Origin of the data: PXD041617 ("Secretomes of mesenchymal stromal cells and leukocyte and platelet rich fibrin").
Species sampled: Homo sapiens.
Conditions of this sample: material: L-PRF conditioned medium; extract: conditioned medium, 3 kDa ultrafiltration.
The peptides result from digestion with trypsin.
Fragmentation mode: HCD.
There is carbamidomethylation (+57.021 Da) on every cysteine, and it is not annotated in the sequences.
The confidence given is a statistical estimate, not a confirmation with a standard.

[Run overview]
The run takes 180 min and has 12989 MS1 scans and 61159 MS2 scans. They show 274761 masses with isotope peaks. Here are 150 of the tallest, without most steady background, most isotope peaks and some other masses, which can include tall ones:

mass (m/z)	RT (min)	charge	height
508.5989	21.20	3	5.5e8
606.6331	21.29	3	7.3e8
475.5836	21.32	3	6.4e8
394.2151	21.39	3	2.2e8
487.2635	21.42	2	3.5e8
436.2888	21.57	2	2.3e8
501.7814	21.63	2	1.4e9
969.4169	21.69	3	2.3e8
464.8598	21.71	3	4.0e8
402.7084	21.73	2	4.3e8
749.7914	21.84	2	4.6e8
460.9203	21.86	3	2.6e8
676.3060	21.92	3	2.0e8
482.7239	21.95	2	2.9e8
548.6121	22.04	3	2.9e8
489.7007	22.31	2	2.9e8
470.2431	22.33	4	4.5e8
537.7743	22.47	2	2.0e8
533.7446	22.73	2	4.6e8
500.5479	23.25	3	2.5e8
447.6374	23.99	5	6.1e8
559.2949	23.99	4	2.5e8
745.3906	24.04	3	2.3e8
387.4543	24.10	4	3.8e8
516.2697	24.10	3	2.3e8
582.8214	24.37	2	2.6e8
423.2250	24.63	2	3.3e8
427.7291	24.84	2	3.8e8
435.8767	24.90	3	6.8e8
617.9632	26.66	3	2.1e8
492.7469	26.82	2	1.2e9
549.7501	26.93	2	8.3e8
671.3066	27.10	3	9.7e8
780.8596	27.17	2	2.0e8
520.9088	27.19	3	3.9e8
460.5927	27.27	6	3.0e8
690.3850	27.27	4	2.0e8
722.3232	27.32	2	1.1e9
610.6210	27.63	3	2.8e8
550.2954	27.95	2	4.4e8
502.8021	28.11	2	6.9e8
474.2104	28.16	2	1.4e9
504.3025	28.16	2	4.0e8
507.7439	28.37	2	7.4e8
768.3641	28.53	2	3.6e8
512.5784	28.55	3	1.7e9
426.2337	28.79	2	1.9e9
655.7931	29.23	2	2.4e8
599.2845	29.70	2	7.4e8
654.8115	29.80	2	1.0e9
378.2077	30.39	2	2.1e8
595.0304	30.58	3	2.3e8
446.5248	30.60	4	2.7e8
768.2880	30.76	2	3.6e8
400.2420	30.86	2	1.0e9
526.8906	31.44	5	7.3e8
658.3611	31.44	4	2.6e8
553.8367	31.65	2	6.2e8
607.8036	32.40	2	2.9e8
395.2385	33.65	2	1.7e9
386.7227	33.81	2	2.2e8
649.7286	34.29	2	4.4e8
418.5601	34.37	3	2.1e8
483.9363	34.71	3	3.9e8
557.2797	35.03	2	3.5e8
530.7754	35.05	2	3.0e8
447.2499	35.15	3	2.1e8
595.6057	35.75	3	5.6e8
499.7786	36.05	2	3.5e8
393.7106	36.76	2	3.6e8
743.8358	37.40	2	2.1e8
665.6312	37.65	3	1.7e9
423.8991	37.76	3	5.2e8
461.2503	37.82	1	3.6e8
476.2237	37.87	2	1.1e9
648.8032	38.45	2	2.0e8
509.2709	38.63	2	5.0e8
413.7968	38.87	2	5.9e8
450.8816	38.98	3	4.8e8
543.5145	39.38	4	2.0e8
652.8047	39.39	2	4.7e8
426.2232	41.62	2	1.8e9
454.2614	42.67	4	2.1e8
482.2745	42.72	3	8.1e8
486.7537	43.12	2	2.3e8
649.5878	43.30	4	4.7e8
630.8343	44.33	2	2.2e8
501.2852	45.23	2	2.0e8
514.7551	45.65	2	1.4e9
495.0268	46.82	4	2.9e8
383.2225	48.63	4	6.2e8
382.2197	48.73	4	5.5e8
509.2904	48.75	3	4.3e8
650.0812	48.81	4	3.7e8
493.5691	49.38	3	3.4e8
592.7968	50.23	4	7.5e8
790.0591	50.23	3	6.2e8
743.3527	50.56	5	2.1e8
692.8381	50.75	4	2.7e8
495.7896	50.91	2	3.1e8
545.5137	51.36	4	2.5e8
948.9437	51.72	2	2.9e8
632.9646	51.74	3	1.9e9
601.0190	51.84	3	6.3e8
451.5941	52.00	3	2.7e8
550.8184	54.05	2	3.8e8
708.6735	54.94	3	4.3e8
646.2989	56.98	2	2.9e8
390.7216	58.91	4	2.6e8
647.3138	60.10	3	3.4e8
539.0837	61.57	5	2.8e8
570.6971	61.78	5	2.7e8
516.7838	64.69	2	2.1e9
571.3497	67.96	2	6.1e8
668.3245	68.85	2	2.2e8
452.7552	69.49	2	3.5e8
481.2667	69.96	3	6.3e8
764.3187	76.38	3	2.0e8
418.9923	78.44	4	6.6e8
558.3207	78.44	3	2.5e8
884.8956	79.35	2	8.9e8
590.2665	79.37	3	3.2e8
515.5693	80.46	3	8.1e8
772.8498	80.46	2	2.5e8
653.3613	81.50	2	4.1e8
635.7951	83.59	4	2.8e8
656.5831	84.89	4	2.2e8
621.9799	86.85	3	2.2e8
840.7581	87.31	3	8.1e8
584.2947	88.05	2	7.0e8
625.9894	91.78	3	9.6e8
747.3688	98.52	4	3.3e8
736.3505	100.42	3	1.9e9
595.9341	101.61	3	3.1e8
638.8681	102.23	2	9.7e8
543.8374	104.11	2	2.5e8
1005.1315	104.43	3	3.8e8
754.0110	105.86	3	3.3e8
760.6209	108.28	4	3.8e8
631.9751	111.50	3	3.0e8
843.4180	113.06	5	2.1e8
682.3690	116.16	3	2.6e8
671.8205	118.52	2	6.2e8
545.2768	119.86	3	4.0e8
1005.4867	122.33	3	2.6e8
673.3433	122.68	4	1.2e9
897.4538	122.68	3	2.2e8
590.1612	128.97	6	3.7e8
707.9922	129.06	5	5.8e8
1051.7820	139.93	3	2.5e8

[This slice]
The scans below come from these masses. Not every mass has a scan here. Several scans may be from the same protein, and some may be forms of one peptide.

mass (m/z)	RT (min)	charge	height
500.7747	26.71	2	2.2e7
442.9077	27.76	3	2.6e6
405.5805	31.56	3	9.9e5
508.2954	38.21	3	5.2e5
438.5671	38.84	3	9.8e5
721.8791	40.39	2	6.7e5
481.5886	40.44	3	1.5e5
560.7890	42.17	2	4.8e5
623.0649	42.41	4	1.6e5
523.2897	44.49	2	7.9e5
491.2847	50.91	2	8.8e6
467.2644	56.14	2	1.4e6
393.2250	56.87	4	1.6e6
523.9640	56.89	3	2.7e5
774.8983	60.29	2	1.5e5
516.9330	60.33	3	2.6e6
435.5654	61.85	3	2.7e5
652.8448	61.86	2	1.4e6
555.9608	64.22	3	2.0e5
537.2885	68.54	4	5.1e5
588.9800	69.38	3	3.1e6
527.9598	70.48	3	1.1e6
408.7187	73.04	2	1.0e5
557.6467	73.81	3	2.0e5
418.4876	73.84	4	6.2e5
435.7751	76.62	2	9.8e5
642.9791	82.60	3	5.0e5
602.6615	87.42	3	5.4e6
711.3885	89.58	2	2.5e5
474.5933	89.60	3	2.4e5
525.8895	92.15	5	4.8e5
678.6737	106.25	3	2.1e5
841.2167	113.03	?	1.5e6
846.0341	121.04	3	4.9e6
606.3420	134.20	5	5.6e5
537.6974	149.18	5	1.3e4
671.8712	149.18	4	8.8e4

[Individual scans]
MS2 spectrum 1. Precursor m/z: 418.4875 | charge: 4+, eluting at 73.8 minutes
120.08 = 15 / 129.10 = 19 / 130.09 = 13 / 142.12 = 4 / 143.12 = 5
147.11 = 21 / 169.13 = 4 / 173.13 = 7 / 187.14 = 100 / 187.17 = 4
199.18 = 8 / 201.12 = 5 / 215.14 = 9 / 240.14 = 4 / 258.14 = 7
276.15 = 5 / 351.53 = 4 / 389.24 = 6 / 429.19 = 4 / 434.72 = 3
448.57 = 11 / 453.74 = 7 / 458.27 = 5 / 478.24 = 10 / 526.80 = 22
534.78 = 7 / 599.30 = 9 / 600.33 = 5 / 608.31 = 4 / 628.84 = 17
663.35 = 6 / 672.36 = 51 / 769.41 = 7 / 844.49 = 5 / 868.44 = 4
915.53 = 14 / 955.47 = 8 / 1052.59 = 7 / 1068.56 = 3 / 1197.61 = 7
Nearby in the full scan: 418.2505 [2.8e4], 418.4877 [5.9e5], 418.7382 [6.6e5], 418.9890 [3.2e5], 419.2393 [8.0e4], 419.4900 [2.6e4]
Identified fragments:
- a2, 187.14
- y12^2+, 672.36
- y9^2+, 526.80
- y1, 147.11
- y1-H2O, 129.10
- y11^2+, 628.84
- imm(F), 120.08
- y8, 915.53
- y1-NH3, 130.09
- y12^3+, 448.57
- b2, 215.14
- internal LS-CO, 173.13
- y2-H2O, 258.14
- y9, 1052.59
- y12-H2O^2+, 663.35
- y3, 389.24
- y7, 844.49
- y2, 276.15
- internal LS, 201.12
- y10^2+, 600.33
- y8^2+, 458.27
- y9^3+, 351.53
- internal SGFH, 429.19
Sequences that fit:
1. TLLSGFHALRADLEK - 99%

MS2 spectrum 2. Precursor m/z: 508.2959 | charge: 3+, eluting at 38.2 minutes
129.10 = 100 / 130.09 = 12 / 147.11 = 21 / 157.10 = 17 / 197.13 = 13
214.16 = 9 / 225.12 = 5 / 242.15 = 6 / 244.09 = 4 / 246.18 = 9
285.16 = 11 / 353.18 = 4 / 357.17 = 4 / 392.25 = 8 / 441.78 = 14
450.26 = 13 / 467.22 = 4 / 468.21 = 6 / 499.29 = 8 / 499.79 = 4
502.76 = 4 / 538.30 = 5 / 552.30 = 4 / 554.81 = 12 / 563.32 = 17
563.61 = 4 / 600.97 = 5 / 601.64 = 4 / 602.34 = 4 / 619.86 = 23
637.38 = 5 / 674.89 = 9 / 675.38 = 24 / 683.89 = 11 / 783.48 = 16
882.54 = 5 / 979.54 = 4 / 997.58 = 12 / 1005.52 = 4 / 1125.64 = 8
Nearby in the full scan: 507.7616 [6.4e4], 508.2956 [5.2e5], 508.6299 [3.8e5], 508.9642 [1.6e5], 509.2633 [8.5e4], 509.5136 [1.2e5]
Identified fragments:
- a2, 129.10
- y12-NH3^2+, 675.38
- y11^2+, 619.86
- y1, 147.11
- y10^2+, 563.32
- b2, 157.10
- y7, 783.48
- y8^2+, 441.78
- internal VP, 197.13
- y10-NH3^2+, 554.81
- y9, 997.58
- y1-NH3, 130.09
- b3, 285.16
- y12^2+, 683.89
- y12-H2O^2+, 674.89
- y2, 246.18
- internal QL-CO, 214.16
- y7^2+, 392.25
- y10, 1125.64
- y9^2+, 499.29
- internal QL, 242.15
- y8, 882.54
- internal PRGQVV, 637.38
- internal LQD, 357.17
- internal QD, 244.09
Sequences that fit:
1. GVQLQDVPRGQVVK - 99%

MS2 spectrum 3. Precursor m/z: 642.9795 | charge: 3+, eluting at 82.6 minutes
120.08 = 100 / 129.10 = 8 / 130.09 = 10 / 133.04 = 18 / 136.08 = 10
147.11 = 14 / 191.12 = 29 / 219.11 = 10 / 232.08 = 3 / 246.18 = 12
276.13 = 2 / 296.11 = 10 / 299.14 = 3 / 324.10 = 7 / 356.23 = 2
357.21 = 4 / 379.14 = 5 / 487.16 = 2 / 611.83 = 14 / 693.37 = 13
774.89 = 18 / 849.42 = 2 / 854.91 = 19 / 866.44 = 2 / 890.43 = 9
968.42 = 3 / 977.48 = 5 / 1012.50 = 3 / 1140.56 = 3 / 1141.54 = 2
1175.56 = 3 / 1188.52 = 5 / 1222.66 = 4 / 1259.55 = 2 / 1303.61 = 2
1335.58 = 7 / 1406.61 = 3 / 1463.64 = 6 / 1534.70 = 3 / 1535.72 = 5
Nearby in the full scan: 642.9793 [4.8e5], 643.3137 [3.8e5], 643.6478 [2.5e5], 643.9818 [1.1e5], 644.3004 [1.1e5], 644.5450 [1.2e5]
Identified fragments:
- imm(F), 120.08
- a2, 191.12
- y13^2+, 854.91
- imm(C(cam)), 133.04
- y12^2+, 774.89
- y10^2+, 611.83
- y1, 147.11
- y11^2+, 693.37
- y2, 246.18
- internal CY-CO, 296.11
- y1-NH3, 130.09
- b2, 219.11
- imm(Y), 136.08
- y14^2+, 890.43
- y1-H2O, 129.10
- internal CY, 324.10
- b3, 379.14
- y3-NH3, 357.21
- y10, 1222.66
- b11, 1406.61
- internal AC, 232.08
- internal CYY, 487.16
- internal FQ, 276.13
- y3-H2O, 356.23
Sequences that fit:
1. FACYYPRVEYGFQVK - 99%

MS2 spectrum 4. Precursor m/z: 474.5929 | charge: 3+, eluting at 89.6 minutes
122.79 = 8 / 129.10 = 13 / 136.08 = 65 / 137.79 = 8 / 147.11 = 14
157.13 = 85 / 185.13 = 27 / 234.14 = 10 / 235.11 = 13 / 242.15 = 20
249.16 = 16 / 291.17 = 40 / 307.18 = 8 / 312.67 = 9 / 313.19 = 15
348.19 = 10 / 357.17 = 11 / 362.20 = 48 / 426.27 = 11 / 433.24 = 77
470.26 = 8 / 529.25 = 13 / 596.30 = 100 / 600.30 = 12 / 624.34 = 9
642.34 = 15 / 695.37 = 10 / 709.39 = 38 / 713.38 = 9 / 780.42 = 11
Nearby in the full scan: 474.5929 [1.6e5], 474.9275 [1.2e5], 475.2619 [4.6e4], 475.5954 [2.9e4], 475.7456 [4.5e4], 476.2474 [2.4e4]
Identified fragments:
- y6, 596.30
- a2, 157.13
- y5, 433.24
- imm(Y), 136.08
- y4, 362.20
- y3, 291.17
- y7, 709.39
- b2, 185.13
- b3, 242.15
- b4, 313.19
- b7, 642.34
- y1, 147.11
- y1-H2O, 129.10
- internal YA, 235.11
- b5, 426.27
- internal GALD, 357.17
- y8, 780.42
- internal ALY, 348.19
- y2, 234.14
- b8-H2O, 695.37
- b7-H2O, 624.34
- b8, 713.38
Sequences that fit:
1. ALGALDTALYAAGSK - 99%

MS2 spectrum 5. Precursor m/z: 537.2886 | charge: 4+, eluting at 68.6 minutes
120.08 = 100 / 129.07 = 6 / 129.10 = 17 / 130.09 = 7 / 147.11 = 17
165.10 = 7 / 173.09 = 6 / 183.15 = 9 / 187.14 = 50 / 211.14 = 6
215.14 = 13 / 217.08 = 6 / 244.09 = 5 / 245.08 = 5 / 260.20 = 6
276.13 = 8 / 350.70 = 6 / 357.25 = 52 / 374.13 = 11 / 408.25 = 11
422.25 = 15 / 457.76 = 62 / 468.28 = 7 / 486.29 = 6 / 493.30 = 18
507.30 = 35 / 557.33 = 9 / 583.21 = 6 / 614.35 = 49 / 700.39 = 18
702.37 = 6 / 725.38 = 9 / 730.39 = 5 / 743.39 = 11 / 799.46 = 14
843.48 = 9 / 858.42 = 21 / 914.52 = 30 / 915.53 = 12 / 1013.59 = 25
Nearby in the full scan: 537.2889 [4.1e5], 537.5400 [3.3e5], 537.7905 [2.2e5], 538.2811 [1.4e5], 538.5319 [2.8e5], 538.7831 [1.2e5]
Identified fragments:
- imm(F), 120.08
- b9^2+, 457.76
- y3, 357.25
- a2, 187.14
- y6, 614.35
- b10^2+, 507.30
- b9, 914.52
- b10, 1013.59
- y8, 858.42
- y1-H2O, 129.10
- y1, 147.11
- b8^2+, 422.25
- b2, 215.14
- y7, 743.39
- b8, 843.48
- internal PL-CO, 183.15
- y7-H2O, 725.38
- y5, 557.33
- internal FQ, 276.13
- y1-NH3, 130.09
- y4-H2O, 468.28
- internal PL, 211.14
- y2, 260.20
- y4, 486.29
- b13^2+, 702.37
- internal GA, 129.07
- internal DE-CO, 217.08
- internal QD, 244.09
- b7, 730.39
- internal DE, 245.08
Sequences that fit:
1. TIALHHGLAVFQDEGAEPLK - 99%

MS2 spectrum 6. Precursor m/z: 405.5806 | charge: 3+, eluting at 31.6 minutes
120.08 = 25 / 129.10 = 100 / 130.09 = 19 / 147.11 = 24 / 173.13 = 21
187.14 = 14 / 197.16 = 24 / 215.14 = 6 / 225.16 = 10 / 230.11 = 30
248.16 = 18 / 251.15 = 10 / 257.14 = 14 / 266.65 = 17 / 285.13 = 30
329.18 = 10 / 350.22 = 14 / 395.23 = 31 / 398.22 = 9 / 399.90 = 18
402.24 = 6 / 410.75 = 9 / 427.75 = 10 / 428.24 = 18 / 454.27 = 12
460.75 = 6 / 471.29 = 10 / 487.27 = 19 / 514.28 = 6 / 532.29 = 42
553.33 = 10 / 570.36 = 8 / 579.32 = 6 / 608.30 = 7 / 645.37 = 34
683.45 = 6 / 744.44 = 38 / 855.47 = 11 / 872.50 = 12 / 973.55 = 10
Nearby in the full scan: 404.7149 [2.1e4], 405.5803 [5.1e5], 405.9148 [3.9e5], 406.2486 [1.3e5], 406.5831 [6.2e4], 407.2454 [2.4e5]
Identified fragments:
- y1-H2O, 129.10
- y4, 532.29
- y6, 744.44
- y5, 645.37
- y3, 395.23
- internal HF, 285.13
- internal TQ, 230.11
- imm(F), 120.08
- y1, 147.11
- y1-NH3, 130.09
- y8^2+, 487.27
- y7-NH3^2+, 428.24
- precursor-NH3^3+, 399.90
- y2, 248.16
- y4^2+, 266.65
- internal VLH, 350.22
- internal HF-CO, 257.14
- internal IT-CO, 187.14
- y7, 872.50
- b4-NH3, 454.27
- y7-NH3, 855.47
- b4, 471.29
- internal TQV, 329.18
- y7-H2O^2+, 427.75
- b5-NH3, 553.33
- b2-NH3, 225.16
- internal LH, 251.15
- y8, 973.55
- internal LHF, 398.22
- b7^2+, 410.75
- b5, 570.36
- b6, 683.45
- internal IT, 215.14
- y4-H2O, 514.28
- b7-NH3^2+, 402.24
Sequences that fit:
1. KITQVLHFTK - 99%

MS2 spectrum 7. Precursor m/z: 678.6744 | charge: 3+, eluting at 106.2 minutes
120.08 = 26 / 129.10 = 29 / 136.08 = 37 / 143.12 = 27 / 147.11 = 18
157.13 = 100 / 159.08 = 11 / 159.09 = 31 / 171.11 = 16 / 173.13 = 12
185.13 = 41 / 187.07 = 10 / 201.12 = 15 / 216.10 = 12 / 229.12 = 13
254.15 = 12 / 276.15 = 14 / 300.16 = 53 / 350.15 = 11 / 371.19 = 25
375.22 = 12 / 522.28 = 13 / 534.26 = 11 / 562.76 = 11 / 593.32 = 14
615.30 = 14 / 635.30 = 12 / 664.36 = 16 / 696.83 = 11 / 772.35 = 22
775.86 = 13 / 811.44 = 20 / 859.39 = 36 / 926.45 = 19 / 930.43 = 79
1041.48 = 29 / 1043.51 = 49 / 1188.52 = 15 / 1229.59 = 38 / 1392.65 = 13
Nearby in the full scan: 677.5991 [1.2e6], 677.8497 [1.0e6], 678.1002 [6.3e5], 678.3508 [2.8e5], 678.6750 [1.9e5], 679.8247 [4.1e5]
Identified fragments:
- a2, 157.13
- y8, 930.43
- b3, 300.16
- y9, 1043.51
- b2, 185.13
- y10, 1229.59
- imm(Y), 136.08
- y7, 859.39
- imm(W), 159.09
- b4, 371.19
- y6, 772.35
- internal LS, 201.12
- y10^2+, 615.30
- y13^2+, 775.86
- y11, 1392.65
- internal LD, 229.12
- y5, 635.30
- internal LS-CO, 173.13
- y11^2+, 696.83
- internal YW, 350.15
- internal SA, 159.08
- y4, 534.26
- internal DA, 187.07
Sequences that fit:
1. ALDALSAYWIASHTTEER - 90%

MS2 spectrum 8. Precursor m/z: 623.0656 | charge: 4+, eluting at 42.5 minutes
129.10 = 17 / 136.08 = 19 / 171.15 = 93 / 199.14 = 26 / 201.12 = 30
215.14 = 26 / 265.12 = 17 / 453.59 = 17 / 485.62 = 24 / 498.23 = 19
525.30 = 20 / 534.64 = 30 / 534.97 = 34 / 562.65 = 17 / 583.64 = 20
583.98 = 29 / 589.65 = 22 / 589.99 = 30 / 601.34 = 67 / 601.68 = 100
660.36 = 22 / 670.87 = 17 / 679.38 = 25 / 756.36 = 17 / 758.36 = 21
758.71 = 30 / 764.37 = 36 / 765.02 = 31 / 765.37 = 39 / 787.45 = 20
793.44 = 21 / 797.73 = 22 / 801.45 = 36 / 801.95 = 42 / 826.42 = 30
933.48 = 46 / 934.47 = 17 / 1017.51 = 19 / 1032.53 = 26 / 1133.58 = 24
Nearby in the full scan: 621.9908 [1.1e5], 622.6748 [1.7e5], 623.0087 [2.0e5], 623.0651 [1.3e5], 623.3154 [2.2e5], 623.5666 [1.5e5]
Identified fragments:
- a2, 171.15
- y7, 933.48
- y18^3+, 764.37
- b2, 199.14
- y8, 1032.53
- y9, 1133.58
- y5, 660.36
- imm(Y), 136.08
- y1-H2O, 129.10
Sequences that fit:
1. VVEEQESRVHYTVCIWRNGK - 90%

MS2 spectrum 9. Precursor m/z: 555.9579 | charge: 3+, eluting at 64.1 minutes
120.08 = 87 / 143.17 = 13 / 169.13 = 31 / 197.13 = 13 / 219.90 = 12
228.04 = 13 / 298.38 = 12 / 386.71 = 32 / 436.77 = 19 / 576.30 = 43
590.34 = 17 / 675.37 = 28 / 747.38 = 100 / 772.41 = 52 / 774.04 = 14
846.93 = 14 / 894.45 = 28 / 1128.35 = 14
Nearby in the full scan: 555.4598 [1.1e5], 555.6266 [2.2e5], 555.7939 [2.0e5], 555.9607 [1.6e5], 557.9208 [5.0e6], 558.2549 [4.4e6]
Identified fragments:
- b7, 747.38
- imm(F), 120.08
- y8, 772.41
- y6, 576.30
- y8^2+, 386.71
- internal PV-CO, 169.13
- y7, 675.37
- b8, 894.45
- internal PV, 197.13
Sequences that fit:
1. VARGSFEFPVGDAVSK - 90%

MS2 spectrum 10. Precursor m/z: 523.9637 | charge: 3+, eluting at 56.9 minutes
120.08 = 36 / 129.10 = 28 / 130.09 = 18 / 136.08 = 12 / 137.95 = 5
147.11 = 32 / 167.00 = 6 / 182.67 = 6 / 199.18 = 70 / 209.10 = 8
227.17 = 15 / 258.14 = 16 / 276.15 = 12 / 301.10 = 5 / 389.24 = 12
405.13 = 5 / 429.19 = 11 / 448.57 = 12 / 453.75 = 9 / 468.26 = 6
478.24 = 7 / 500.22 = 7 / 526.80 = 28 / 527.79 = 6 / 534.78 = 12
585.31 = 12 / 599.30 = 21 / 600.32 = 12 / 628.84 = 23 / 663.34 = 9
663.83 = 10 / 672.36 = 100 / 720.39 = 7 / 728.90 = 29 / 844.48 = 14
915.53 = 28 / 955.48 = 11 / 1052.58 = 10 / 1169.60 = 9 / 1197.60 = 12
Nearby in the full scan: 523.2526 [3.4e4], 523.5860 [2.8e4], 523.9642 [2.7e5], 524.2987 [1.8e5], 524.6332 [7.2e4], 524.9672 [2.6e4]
Relative to scan 1, the neutral mass is about 101.05 Da lighter. Shared peaks include that scan's y7, y8, y9, y9^2+, y10^2+, y11^2+, y12^2+ and y12^3+.
Identified fragments:
- y12^2+, 672.36
- a2, 199.18
- imm(F), 120.08
- y1, 147.11
- y13^2+, 728.90
- y8, 915.53
- y1-H2O, 129.10
- y9^2+, 526.80
- y11^2+, 628.84
- y1-NH3, 130.09
- y2-H2O, 258.14
- b2, 227.17
- y7, 844.48
- y12^3+, 448.57
- y2, 276.15
- y3, 389.24
- y10^2+, 600.32
- internal SGFH, 429.19
- y9, 1052.58
- y12-NH3^2+, 663.83
- y12-H2O^2+, 663.34
- internal HA, 209.10
- y13-NH3^2+, 720.39
Sequences that fit:
1. LLSGFHALRADLEK - 99%

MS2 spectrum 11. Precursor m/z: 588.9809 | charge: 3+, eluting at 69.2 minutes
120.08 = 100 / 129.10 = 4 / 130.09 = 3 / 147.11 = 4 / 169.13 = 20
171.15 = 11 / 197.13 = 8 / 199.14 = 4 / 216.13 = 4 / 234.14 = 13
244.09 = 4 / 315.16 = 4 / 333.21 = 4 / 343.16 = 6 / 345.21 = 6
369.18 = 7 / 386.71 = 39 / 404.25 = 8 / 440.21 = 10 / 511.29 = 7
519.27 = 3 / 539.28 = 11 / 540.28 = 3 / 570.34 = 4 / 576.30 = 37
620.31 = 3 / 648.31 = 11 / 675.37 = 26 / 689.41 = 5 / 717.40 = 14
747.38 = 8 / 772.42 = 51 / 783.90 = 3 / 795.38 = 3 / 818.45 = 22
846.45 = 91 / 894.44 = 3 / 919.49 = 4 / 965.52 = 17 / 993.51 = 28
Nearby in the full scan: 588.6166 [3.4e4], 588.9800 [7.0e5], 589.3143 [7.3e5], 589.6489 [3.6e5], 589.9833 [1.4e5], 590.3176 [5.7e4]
Compared with scan 9, the neutral mass is about 99.07 Da heavier. The peaks in common include that scan's y6, y7, y8 and y8^2+. Shifted by that mass: that scan's b7 to 846.45 (b8 here), b8 to 993.51 (b9 here).
Identified fragments:
- imm(F), 120.08
- b8, 846.45
- y8, 772.42
- y8^2+, 386.71
- y6, 576.30
- b9, 993.51
- y7, 675.37
- a8, 818.45
- internal PV-CO, 169.13
- a9, 965.52
- b7, 717.40
- y2, 234.14
- internal PVGDAV, 539.28
- a2, 171.15
- internal PVGDA, 440.21
- y4, 404.25
- internal PV, 197.13
- internal PVGD, 369.18
- internal VGDA, 343.16
- a7, 689.41
- internal GDA, 244.09
- b6, 570.34
- y1-H2O, 129.10
- y9, 919.49
- y3, 333.21
- b2, 199.14
- y1, 147.11
- y2-H2O, 216.13
- y1-NH3, 130.09
- y15^2+, 783.90
- y5, 519.27
Sequences that fit:
1. VVARGSFEFPVGDAVSK - 99%

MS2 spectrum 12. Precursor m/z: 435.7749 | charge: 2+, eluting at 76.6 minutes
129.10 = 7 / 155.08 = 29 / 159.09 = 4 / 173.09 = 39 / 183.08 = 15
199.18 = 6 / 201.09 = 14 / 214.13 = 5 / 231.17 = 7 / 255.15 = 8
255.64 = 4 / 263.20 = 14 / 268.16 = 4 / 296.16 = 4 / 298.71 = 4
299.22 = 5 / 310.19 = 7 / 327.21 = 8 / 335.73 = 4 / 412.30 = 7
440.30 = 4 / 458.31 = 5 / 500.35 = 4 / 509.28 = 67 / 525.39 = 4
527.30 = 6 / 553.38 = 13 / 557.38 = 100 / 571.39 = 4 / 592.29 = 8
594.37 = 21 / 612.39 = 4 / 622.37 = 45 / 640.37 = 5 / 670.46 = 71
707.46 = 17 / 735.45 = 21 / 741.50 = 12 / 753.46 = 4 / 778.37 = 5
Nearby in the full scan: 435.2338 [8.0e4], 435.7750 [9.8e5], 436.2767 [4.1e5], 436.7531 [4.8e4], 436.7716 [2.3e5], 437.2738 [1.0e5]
Identified fragments:
- y6, 670.46
- b5-H2O, 509.28
- b6-H2O, 622.37
- a2, 173.09
- b2-H2O, 183.08
- b2, 201.09
- y7, 741.50
- b5-H2O^2+, 255.15
- internal GLR, 327.21
- y2, 231.17
- b5, 527.30
- b6, 640.37
- y4, 500.35
- internal GLRL, 440.30
- y6^2+, 335.73
- a6, 612.39
- y5-NH3^2+, 298.71
Sequences that fit:
1. EAGLRLVL - 70%
2. EALGRLVL - 30%

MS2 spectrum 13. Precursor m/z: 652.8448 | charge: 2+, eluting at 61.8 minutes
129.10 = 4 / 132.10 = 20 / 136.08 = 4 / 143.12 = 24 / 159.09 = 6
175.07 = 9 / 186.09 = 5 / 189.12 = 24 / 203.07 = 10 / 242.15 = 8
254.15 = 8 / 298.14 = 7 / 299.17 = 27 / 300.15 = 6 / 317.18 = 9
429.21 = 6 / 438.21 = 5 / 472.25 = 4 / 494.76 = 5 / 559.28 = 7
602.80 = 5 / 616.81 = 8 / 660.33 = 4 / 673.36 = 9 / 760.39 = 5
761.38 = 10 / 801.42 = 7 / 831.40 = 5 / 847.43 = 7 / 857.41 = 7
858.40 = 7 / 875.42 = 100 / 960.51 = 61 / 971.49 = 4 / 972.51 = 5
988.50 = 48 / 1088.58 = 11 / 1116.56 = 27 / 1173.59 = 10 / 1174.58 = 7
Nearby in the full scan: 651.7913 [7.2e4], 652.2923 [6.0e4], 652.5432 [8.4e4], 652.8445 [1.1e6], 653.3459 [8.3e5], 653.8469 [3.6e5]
Identified fragments:
- b8, 875.42
- a9, 960.51
- b9, 988.50
- y3-H2O, 299.17
- b10, 1116.56
- y2, 189.12
- y1, 132.10
- b7, 761.38
- b11, 1173.59
- b2, 203.07
- y3, 317.18
- a2, 175.07
- internal IQ, 242.15
- b8-NH3, 858.40
- b8-H2O, 857.41
- b3-H2O, 298.14
- b5, 559.28
- a8, 847.43
- y3-NH3, 300.15
- b8-H2O^2+, 429.21
- b8^2+, 438.21
- internal QG, 186.09
- b9^2+, 494.76
- y9-NH3, 972.51
- b6, 660.33
Sequences that fit:
1. DSLSRTTNIQGI - 99%

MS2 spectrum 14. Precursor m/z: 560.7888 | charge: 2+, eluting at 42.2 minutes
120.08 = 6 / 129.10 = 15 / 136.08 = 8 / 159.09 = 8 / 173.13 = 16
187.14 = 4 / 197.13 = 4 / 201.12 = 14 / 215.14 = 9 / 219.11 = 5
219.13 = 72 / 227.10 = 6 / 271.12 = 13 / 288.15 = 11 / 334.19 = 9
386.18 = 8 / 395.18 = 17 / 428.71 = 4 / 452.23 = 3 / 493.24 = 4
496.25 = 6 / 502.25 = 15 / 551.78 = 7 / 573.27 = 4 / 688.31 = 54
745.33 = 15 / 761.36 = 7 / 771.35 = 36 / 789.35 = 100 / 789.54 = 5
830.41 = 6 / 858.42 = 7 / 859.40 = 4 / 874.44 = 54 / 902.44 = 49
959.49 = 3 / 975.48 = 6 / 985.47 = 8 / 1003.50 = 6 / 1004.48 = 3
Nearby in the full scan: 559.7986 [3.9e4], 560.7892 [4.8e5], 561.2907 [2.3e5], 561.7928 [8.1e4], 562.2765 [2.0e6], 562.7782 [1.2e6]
Identified fragments:
- b7, 789.35
- y2, 219.13
- a8, 874.44
- b6, 688.31
- b8, 902.44
- b7-H2O, 771.35
- b7^2+, 395.18
- b9^2+, 502.25
- y2-H2O, 201.12
- b2-NH3, 271.12
- b2, 288.15
- internal TI, 215.14
- b9-H2O, 985.47
- b7-H2O^2+, 386.18
- a7, 761.36
- precursor-H2O^2+, 551.78
- a9, 975.48
- b9, 1003.50
- b5, 573.27
- internal TI-CO, 187.14
- b9-H2O^2+, 493.24
- internal TI-H2O, 197.13
Sequences that fit:
1. MRPSTDTITV - 99%

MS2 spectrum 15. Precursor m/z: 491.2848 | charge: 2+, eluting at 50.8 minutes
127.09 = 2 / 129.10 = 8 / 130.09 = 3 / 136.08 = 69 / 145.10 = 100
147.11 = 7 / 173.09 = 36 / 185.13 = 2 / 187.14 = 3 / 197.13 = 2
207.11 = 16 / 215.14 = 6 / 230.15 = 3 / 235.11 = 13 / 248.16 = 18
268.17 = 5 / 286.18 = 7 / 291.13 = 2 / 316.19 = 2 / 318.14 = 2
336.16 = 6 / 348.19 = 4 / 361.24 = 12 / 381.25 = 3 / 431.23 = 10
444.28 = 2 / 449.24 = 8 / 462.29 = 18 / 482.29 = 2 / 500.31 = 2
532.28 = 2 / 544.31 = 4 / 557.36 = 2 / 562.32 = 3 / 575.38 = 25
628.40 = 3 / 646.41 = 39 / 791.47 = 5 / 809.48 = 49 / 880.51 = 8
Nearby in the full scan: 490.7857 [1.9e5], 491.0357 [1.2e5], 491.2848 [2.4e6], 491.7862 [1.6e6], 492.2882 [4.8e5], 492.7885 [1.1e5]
Identified fragments:
- a2, 145.10
- imm(Y), 136.08
- y7, 809.48
- y6, 646.41
- b2, 173.09
- y5, 575.38
- y2, 248.16
- y4, 462.29
- internal AY-CO, 207.11
- internal AY, 235.11
- y3, 361.24
- internal YALT, 449.24
- y8, 880.51
- y1-H2O, 129.10
- internal ALT, 286.18
- y1, 147.11
- b3, 336.16
- internal LT, 215.14
- internal ALT-H2O, 268.17
- y7-H2O, 791.47
- internal YAL, 348.19
- y1-NH3, 130.09
- y2-H2O, 230.15
- internal LT-CO, 187.14
- y6-H2O, 628.40
- b3-H2O, 318.14
- internal AL, 185.13
- internal TLT, 316.19
- y5-H2O, 557.36
- internal LT-H2O, 197.13
- y4-H2O, 444.28
Sequences that fit:
1. TAYALTLTK - 99%

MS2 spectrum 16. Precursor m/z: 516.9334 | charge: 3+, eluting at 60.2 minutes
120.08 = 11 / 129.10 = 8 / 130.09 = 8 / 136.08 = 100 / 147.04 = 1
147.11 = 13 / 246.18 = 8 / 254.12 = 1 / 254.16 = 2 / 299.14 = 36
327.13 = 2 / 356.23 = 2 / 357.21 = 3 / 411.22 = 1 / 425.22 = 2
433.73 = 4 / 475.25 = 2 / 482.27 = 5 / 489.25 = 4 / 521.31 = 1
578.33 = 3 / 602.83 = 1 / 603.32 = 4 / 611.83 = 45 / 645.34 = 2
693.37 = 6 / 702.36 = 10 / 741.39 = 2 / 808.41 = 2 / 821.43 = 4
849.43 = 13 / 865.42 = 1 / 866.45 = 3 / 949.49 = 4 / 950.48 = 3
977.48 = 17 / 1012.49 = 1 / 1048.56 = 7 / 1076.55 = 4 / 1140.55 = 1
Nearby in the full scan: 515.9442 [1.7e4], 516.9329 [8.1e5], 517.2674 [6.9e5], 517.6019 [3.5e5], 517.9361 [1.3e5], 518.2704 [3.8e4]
Compared with scan 3, this peptide measures about 378.14 Da lighter. The peaks in common include that scan's y1, y2, y10^2+ and y11^2+.
Identified fragments:
- imm(Y), 136.08
- y10^2+, 611.83
- a2, 299.14
- y1, 147.11
- imm(F), 120.08
- internal PRVEYG, 702.36
- y1-NH3, 130.09
- y2, 246.18
- y1-H2O, 129.10
- y11^2+, 693.37
- internal PRVE, 482.27
- y10-NH3^2+, 603.32
- y3-NH3, 357.21
- y5, 578.33
- internal PR, 254.16
- internal PRVEY, 645.34
- y6, 741.39
- y3-H2O, 356.23
- b2, 327.13
- y10-H2O^2+, 602.83
- y4, 521.31
Sequences that fit:
1. YYPRVEYGFQVK - 99%

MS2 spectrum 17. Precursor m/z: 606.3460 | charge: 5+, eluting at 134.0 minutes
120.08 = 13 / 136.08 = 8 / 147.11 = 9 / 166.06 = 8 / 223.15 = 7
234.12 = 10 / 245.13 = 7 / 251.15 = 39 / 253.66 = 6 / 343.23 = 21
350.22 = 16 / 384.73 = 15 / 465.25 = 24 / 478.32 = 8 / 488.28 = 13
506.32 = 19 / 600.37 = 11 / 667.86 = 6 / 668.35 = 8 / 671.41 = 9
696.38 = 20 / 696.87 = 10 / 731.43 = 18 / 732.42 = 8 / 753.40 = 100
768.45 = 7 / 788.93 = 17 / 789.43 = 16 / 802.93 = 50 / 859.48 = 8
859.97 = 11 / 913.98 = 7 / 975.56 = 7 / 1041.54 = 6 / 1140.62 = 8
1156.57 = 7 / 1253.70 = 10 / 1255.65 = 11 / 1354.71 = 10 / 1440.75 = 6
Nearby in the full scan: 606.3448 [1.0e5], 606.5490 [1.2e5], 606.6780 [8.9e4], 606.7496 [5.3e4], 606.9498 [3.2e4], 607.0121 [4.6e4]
Identified fragments:
- y3, 343.23
- b4, 506.32
- b7, 731.43
- internal HLV, 350.22
- y8^2+, 384.73
- imm(F), 120.08
- b9^2+, 488.28
- y6, 600.37
- y1, 147.11
- y7, 671.41
- a4, 478.32
- y22-NH3^2+, 1140.62
- y18^2+, 913.98
- y8, 768.45
- b9, 975.56
- b4^2+, 253.66
Sequences that fit:
1. RHLVPGAPFLLQALVREMSGSPASGIPVK - 90%

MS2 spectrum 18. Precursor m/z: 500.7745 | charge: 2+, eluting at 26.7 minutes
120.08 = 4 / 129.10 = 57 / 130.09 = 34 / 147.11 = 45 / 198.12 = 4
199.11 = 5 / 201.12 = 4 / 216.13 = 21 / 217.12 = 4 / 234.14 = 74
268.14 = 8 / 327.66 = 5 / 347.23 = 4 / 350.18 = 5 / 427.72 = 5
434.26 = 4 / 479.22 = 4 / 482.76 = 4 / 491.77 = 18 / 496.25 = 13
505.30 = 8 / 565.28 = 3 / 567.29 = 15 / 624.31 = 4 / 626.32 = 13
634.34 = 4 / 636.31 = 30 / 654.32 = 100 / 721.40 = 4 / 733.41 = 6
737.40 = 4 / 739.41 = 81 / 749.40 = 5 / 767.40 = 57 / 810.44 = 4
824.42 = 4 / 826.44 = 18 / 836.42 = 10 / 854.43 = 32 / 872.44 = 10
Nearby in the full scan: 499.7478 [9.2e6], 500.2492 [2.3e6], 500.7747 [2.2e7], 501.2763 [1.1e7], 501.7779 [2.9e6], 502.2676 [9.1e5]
Identified fragments:
- b6, 654.32
- a7, 739.41
- y2, 234.14
- b7, 767.40
- y1-H2O, 129.10
- y1, 147.11
- y1-NH3, 130.09
- b8, 854.43
- b6-H2O, 636.31
- y2-H2O, 216.13
- precursor-H2O^2+, 491.77
- a8, 826.44
- b5, 567.29
- a6, 626.32
- b4, 496.25
- b8-H2O, 836.42
- b2, 268.14
- y5, 505.30
- y7, 733.41
- b7-H2O, 749.40
- b8^2+, 427.72
- b3-NH3, 350.18
- b6^2+, 327.66
- y2-NH3, 217.12
- b4-NH3, 479.22
- y4, 434.26
- y3, 347.23
- y6, 634.34
- internal SI, 201.12
Sequences that fit:
1. (pyro)-QRVEASISK - 99%

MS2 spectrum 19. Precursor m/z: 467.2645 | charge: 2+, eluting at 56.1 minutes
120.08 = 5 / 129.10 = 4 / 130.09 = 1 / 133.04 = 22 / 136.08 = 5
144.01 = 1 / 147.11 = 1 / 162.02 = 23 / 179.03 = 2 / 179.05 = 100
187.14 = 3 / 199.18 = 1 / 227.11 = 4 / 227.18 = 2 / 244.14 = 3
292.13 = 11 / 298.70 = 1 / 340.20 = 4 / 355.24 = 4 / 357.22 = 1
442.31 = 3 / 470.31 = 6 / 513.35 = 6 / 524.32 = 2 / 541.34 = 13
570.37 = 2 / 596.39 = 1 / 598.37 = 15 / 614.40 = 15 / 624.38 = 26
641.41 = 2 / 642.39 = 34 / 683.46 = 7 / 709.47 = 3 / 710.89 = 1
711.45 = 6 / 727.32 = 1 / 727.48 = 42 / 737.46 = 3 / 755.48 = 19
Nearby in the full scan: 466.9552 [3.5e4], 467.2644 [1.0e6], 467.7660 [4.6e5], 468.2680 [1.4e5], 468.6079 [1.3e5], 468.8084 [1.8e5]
Identified fragments:
- y1, 179.05
- a7, 727.48
- b6, 642.39
- b6-H2O, 624.38
- imm(C(cam)), 133.04
- b7, 755.48
- a6, 614.40
- b5, 541.34
- y2, 292.13
- b4, 470.31
- a5, 513.35
- b2-NH3, 227.11
- b3-NH3, 340.20
- b7-H2O, 737.46
- b2, 244.14
- a4, 442.31
- b5-NH3, 524.32
- internal LL, 227.18
- b3, 357.22
- internal LL-CO, 199.18
Sequences that fit:
1. SRLLATLC - 99%

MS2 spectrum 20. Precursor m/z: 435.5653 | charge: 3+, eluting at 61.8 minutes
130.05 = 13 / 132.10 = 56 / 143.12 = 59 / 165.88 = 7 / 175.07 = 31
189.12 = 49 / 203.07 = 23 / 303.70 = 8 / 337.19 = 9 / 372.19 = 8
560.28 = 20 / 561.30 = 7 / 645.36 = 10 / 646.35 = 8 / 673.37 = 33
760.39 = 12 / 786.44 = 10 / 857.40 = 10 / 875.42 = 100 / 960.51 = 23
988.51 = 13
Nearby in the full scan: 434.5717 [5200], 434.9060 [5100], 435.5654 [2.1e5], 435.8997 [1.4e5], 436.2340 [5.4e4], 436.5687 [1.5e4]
The same neutral mass as scan 13, at another charge and at about the same time. The peaks in common include that scan's b2, b8, b9, y1 and y2.
Identified fragments:
- b8, 875.42
- y1, 132.10
- y2, 189.12
- a2, 175.07
- b2, 203.07
- a9, 960.51
- b9, 988.51
- y6, 645.36
- b8-H2O, 857.40
- b7-H2O^2+, 372.19
Sequences that fit:
1. DSLSRTTNIQGI - 99%

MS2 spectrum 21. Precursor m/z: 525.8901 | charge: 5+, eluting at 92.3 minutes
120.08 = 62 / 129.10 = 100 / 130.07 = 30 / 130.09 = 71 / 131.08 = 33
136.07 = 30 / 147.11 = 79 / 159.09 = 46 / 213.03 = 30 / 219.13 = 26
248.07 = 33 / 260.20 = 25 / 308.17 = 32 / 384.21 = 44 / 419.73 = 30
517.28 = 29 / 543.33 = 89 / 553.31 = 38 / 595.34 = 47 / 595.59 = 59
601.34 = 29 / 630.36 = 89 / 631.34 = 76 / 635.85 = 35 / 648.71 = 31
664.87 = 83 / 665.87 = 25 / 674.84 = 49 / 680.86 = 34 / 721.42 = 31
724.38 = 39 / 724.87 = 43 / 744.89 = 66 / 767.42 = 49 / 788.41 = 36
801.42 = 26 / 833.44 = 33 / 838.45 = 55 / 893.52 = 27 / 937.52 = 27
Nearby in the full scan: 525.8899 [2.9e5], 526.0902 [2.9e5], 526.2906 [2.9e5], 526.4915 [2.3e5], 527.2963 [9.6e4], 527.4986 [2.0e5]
Identified fragments:
- y1-H2O, 129.10
- y5, 630.36
- y4, 543.33
- y1, 147.11
- y1-NH3, 130.09
- y7, 838.45
- y6, 767.42
- b12^2+, 674.84
- imm(W), 159.09
- y6^2+, 384.21
- b13^2+ isotope, 724.87
- b13^2+, 724.38
- b14^2+, 788.41
- b2, 248.07
- internal GLH, 308.17
- y7^2+, 419.73
- y8, 937.52
- y2, 260.20
Sequences that fit:
1. SCGLHQLLRGPEVQLVAHSPWLK - 99%

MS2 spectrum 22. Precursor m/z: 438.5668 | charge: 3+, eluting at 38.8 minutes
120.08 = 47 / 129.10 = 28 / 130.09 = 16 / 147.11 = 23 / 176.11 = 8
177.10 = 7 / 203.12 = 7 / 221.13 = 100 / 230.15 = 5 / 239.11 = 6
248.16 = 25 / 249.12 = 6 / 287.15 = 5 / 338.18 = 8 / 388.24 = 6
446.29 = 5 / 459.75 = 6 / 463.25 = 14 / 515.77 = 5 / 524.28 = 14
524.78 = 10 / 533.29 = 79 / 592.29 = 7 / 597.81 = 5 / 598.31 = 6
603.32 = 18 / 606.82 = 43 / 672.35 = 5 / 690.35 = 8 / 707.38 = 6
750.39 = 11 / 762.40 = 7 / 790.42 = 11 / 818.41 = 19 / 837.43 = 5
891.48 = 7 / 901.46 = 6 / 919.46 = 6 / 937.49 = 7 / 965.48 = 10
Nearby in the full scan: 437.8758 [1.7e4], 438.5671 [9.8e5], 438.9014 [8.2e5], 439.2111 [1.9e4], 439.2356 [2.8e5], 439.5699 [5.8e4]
Identified fragments:
- a2, 221.13
- y9^2+, 533.29
- imm(F), 120.08
- y10^2+, 606.82
- y1-H2O, 129.10
- y2, 248.16
- y1, 147.11
- y1-NH3, 130.09
- y4, 463.25
- y9-H2O^2+, 524.28
- y9-NH3^2+, 524.78
- y7, 762.40
- y5, 592.29
- y8^2+, 459.75
- b2, 249.12
- y10-NH3^2+, 598.31
- y2-H2O, 230.15
- y10-H2O^2+, 597.81
Sequences that fit:
1. TFFRGLESQTK - 99%

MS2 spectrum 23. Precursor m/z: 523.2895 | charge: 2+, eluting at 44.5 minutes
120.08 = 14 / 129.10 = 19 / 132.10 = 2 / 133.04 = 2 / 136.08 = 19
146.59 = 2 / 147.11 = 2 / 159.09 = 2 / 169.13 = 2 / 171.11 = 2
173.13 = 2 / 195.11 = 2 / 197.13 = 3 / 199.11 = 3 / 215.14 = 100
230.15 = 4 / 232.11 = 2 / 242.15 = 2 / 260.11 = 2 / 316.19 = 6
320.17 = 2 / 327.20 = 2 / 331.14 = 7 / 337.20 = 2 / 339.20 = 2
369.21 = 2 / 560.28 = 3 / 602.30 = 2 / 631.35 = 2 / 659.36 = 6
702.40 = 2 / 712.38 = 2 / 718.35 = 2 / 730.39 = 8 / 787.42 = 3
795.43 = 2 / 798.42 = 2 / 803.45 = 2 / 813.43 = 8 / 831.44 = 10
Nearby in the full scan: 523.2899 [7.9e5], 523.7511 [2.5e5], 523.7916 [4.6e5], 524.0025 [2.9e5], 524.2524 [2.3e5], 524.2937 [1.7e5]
Identified fragments:
- y2, 215.14
- b8, 831.44
- b8-H2O, 813.43
- b7, 730.39
- internal GLC, 331.14
- y3, 316.19
- b6, 659.36
- b2, 230.15
- b5, 560.28
- internal TP, 199.11
- y2-H2O, 197.13
- internal CV, 260.11
- y4-H2O, 369.21
- imm(C(cam)), 133.04
- a8, 803.45
- y8-H2O, 798.42
- a7, 702.40
- b7-H2O, 712.38
- internal GL, 171.11
- internal CV-CO, 232.11
Sequences that fit:
1. TKGLCVATPV - 99%

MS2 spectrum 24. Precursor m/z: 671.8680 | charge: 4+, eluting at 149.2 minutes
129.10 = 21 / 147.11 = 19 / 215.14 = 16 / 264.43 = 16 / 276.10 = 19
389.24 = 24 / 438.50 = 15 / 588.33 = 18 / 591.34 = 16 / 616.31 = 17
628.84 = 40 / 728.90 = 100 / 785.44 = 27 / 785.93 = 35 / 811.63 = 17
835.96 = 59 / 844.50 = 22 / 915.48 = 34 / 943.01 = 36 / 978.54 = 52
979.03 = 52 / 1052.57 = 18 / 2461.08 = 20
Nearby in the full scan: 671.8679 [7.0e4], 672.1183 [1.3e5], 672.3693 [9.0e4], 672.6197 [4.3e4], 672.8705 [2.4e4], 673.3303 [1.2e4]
Against scan 1, this peptide measures about 1013.52 Da heavier. Shared peaks include that scan's y1, y3, y7, y9 and y11^2+.
Identified fragments:
- y13^2+, 728.90
- y15^2+, 835.96
- y18^2+, 978.54
- y11^2+, 628.84
- y17^2+, 943.01
- b10, 915.48
- y14^2+, 785.44
- y3, 389.24
- y7, 844.50
- a2, 129.10
- internal SGM, 276.10
- y1, 147.11
- y9, 1052.57
- b7, 616.31
Sequences that fit:
1. VGLSGMAIADVTLLSGFHALRADLEK - 90%

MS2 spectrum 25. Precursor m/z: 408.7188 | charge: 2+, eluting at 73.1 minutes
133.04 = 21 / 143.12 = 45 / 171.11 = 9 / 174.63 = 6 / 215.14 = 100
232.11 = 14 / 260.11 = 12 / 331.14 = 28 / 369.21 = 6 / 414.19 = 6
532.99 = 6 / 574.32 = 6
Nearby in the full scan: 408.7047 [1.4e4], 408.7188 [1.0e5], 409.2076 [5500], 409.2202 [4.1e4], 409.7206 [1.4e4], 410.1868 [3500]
Identified fragments:
- y2, 215.14
- a2, 143.12
- b3, 331.14
- imm(C(cam)), 133.04
- internal CV-CO, 232.11
- internal CV, 260.11
- b2, 171.11
- y4-H2O, 369.21
Sequences that fit:
1. GLCVATPV - 55%

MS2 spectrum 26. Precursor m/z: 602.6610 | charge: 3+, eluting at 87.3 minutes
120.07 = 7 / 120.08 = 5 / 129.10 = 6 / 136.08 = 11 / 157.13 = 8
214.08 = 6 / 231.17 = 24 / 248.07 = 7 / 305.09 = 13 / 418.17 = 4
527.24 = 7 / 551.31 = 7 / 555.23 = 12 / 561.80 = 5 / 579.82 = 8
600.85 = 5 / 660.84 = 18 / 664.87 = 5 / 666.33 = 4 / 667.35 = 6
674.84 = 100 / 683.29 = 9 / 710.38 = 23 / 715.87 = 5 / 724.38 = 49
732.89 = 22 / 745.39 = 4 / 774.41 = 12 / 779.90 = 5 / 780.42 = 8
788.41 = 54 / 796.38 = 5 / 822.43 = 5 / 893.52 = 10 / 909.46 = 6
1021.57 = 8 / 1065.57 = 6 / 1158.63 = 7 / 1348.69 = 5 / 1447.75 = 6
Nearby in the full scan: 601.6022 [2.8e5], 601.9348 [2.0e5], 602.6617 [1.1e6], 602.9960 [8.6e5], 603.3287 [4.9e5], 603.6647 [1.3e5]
Compared with scan 21, this peptide measures about 819.45 Da lighter. Shared peaks include scan 21's b2, b12^2+, b13^2+ and b14^2+.
Identified fragments:
- b12^2+, 674.84
- b14^2+, 788.41
- b13^2+, 724.38
- y2, 231.17
- b3, 305.09
- b5, 555.23
- b6, 683.29
- a5, 527.24
- b2, 248.07
- b9, 1065.57
- b8, 909.46
- b13, 1447.75
- b14-NH3^2+, 779.90
- b7, 796.38
- b10^2+, 561.80
- b12, 1348.69
- b12-NH3^2+, 666.33
- b4, 418.17
Sequences that fit:
1. SCGLHQLLRGPEVQLV - 99%

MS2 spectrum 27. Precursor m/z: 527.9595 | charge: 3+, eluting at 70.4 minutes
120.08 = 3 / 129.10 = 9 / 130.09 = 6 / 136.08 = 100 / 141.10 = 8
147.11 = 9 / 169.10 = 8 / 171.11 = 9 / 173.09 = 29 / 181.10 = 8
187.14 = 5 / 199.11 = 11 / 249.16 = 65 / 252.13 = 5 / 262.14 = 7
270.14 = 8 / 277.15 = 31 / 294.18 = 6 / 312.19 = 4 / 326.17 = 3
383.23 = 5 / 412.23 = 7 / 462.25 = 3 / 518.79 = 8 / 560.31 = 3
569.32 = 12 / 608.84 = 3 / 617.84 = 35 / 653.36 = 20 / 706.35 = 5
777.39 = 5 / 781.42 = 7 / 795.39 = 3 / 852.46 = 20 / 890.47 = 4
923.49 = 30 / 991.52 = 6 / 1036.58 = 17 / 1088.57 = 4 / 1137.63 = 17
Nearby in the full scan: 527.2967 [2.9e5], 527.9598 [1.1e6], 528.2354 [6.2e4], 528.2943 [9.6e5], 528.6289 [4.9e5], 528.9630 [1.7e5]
Identified fragments:
- imm(Y), 136.08
- a2, 249.16
- y11^2+, 617.84
- b2, 277.15
- y8, 923.49
- y12^2+, 653.36
- y7, 852.46
- y9, 1036.58
- y10, 1137.63
- y10^2+, 569.32
- internal PT, 199.11
- internal PT-CO, 171.11
- y1, 147.11
- y1-H2O, 129.10
- internal AP-CO, 141.10
- internal AP, 169.10
- internal PT-H2O, 181.10
- y9^2+, 518.79
- internal APT, 270.14
- y2, 262.14
- y6, 781.42
- y11^3+, 412.23
- internal PTL-H2O, 294.18
- y1-NH3, 130.09
- internal LAPT, 383.23
- internal APT-H2O, 252.13
- internal PTL, 312.19
- y10-H2O^2+, 560.31
- y11-H2O^2+, 608.84
- y8^2+, 462.25
Sequences that fit:
1. YLAPTLAASRYLDK - 99%

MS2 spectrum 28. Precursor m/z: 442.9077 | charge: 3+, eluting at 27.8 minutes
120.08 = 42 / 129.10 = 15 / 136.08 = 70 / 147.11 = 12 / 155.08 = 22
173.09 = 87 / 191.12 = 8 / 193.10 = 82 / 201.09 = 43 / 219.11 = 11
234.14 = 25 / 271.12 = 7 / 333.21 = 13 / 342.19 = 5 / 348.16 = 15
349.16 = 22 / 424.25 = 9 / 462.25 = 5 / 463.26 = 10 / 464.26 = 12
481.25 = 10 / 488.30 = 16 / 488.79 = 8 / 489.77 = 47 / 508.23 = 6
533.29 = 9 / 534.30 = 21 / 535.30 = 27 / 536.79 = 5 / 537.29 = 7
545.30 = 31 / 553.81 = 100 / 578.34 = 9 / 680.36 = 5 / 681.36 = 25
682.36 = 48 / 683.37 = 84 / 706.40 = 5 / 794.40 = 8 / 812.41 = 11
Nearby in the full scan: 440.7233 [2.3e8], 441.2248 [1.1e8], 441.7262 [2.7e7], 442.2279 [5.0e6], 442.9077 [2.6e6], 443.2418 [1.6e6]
Identified fragments:
- y8^2+, 553.81
- a2, 193.10
- imm(Y), 136.08
- imm(F), 120.08
- y8-NH3^2+, 545.30
- y7^2+, 488.30
- y1-H2O, 129.10
- y1, 147.11
- y4, 578.34
- b4, 508.23
- y5, 706.40
Sequences that fit:
1. GYMRIQQFRK - 99%

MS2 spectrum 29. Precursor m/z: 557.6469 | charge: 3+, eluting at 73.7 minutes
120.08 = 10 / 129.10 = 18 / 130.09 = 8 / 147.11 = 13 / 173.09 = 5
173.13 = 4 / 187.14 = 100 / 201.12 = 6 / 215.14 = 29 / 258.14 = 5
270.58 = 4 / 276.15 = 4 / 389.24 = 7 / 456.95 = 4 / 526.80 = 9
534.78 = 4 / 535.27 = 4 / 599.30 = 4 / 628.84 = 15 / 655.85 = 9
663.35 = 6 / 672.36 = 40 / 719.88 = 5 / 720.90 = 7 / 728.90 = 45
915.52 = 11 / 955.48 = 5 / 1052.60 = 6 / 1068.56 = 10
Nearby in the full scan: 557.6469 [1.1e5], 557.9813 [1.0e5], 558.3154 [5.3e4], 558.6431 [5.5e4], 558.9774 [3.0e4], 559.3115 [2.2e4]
Same neutral mass as scan 1, in a different charge state and at about the same time. Shared peaks include that scan's b2, y1, y2, y3, y8, y9^2+, y11^2+ and y12^2+.
Identified fragments:
- a2, 187.14
- y13^2+, 728.90
- y12^2+, 672.36
- b2, 215.14
- y1-H2O, 129.10
- y11^2+, 628.84
- y1, 147.11
- y8, 915.52
- imm(F), 120.08
- y9^2+, 526.80
- y1-NH3, 130.09
- y3, 389.24
- internal LS, 201.12
- y12-H2O^2+, 663.35
- y2-H2O, 258.14
- y2, 276.15
- internal LS-CO, 173.13
Sequences that fit:
1. TLLSGFHALRADLEK - 99%

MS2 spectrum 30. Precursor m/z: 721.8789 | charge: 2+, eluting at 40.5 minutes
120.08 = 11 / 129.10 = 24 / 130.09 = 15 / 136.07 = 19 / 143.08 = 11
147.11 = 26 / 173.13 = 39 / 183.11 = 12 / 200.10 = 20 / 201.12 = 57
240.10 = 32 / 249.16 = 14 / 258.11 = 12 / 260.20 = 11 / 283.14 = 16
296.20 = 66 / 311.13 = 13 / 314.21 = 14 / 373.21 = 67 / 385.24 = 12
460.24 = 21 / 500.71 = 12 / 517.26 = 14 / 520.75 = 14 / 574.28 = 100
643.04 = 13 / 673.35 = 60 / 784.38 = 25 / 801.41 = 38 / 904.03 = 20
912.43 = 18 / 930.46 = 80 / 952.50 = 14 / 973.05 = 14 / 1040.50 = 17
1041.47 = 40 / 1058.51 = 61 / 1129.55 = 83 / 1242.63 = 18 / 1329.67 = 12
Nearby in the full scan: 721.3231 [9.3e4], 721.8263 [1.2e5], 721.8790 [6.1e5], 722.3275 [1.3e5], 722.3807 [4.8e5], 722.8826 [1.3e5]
Identified fragments:
- y6, 574.28
- y11, 1129.55
- y9, 930.46
- y3, 373.21
- b3-H2O, 296.20
- y10, 1058.51
- y7, 673.35
- b2, 201.12
- y10-NH3, 1041.47
- a2, 173.13
- y8, 801.41
- internal QE-H2O, 240.10
- y1, 147.11
- y8-NH3, 784.38
- y1-H2O, 129.10
- y4, 460.24
- internal AQ, 200.10
- y12, 1242.63
- y9-H2O, 912.43
- y10-H2O, 1040.50
- y1-NH3, 130.09
- y5, 517.26
- y10-H2O^2+, 520.75
- b3, 314.21
- y13, 1329.67
- internal QE, 258.11
- b2-H2O, 183.11
- b4, 385.24
Sequences that fit:
1. LSLAQEQVGGSPEK - 99%

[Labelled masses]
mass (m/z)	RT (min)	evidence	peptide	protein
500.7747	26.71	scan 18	(pyro)-QRVEASISK	C4B (or a close relative)
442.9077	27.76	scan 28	GYMRIQQFRK	C4B (or a close relative)
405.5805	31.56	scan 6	KITQVLHFTK	C4B (or a close relative)
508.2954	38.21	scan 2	GVQLQDVPRGQVVK	C4B (or a close relative)
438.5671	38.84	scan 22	TFFRGLESQTK	C4B (or a close relative)
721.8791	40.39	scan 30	LSLAQEQVGGSPEK	C4B (or a close relative)
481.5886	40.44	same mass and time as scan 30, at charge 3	LSLAQEQVGGSPEK	C4B (or a close relative)
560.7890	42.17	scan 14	MRPSTDTITV	C4B (or a close relative)
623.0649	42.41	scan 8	VVEEQESRVHYTVCIWRNGK	C4B (or a close relative)
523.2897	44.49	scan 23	TKGLCVATPV	C4B (or a close relative)
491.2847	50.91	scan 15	TAYALTLTK	C4B (or a close relative)
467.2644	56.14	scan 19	SRLLATLC	C4B (or a close relative)
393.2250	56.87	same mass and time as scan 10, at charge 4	LLSGFHALRADLEK	C4B (or a close relative)
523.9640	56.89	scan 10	LLSGFHALRADLEK	C4B (or a close relative)
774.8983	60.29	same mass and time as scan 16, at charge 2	YYPRVEYGFQVK	C4B (or a close relative)
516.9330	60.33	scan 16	YYPRVEYGFQVK	C4B (or a close relative)
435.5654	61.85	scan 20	DSLSRTTNIQGI	C4B (or a close relative)
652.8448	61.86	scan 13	DSLSRTTNIQGI	C4B (or a close relative)
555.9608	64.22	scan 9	VARGSFEFPVGDAVSK	C4B (or a close relative)
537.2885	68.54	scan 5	TIALHHGLAVFQDEGAEPLK	C4B (or a close relative)
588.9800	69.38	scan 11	VVARGSFEFPVGDAVSK	C4B (or a close relative)
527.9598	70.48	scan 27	YLAPTLAASRYLDK	C4B (or a close relative)
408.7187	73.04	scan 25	GLCVATPV (uncertain)	C4B (or a close relative), if the peptide is right
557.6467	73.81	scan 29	TLLSGFHALRADLEK	C4B (or a close relative)
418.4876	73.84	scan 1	TLLSGFHALRADLEK	C4B (or a close relative)
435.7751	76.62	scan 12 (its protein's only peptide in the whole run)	EAGLRLVL (uncertain)	HYI, if the peptide is right (rests on one peptide)
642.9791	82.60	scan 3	FACYYPRVEYGFQVK	C4B (or a close relative)
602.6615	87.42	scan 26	SCGLHQLLRGPEVQLV	C4B (or a close relative)
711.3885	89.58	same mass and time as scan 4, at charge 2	ALGALDTALYAAGSK	C4B (or a close relative)
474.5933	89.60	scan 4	ALGALDTALYAAGSK	C4B (or a close relative)
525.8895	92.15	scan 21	SCGLHQLLRGPEVQLVAHSPWLK	C4B (or a close relative)
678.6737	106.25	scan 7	ALDALSAYWIASHTTEER	C4B (or a close relative)
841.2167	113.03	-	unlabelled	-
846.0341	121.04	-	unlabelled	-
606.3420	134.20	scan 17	RHLVPGAPFLLQALVREMSGSPASGIPVK	C4B (or a close relative)
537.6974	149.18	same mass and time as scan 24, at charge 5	VGLSGMAIADVTLLSGFHALRADLEK	C4B (or a close relative)
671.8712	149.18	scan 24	VGLSGMAIADVTLLSGFHALRADLEK	C4B (or a close relative)

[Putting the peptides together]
- Scans 1, 2, 3, 4, 5, 6, 7, 8, 9, 10, 11, 13, 14, 15, 16, 17, 18, 19, 20, 21, 22, 23, 24, 26, 27, 28, 29 and 30: 26 peptides of Complement C4-B (C4B, P0C0L5). These scans cover residues 40-53, 96-130, 167-176, 294-304, 376-404, 600-614, 816-825, 913-929, 1017-1030, 1052-1061, 1086-1099, 1146-1174, 1196-1204, 1308-1325, 1458-1503, 1576-1583, 1616-1630 and 1646-1655 of its 1744 residues. Each could also come from a close relative. Scan 25 may belong here too.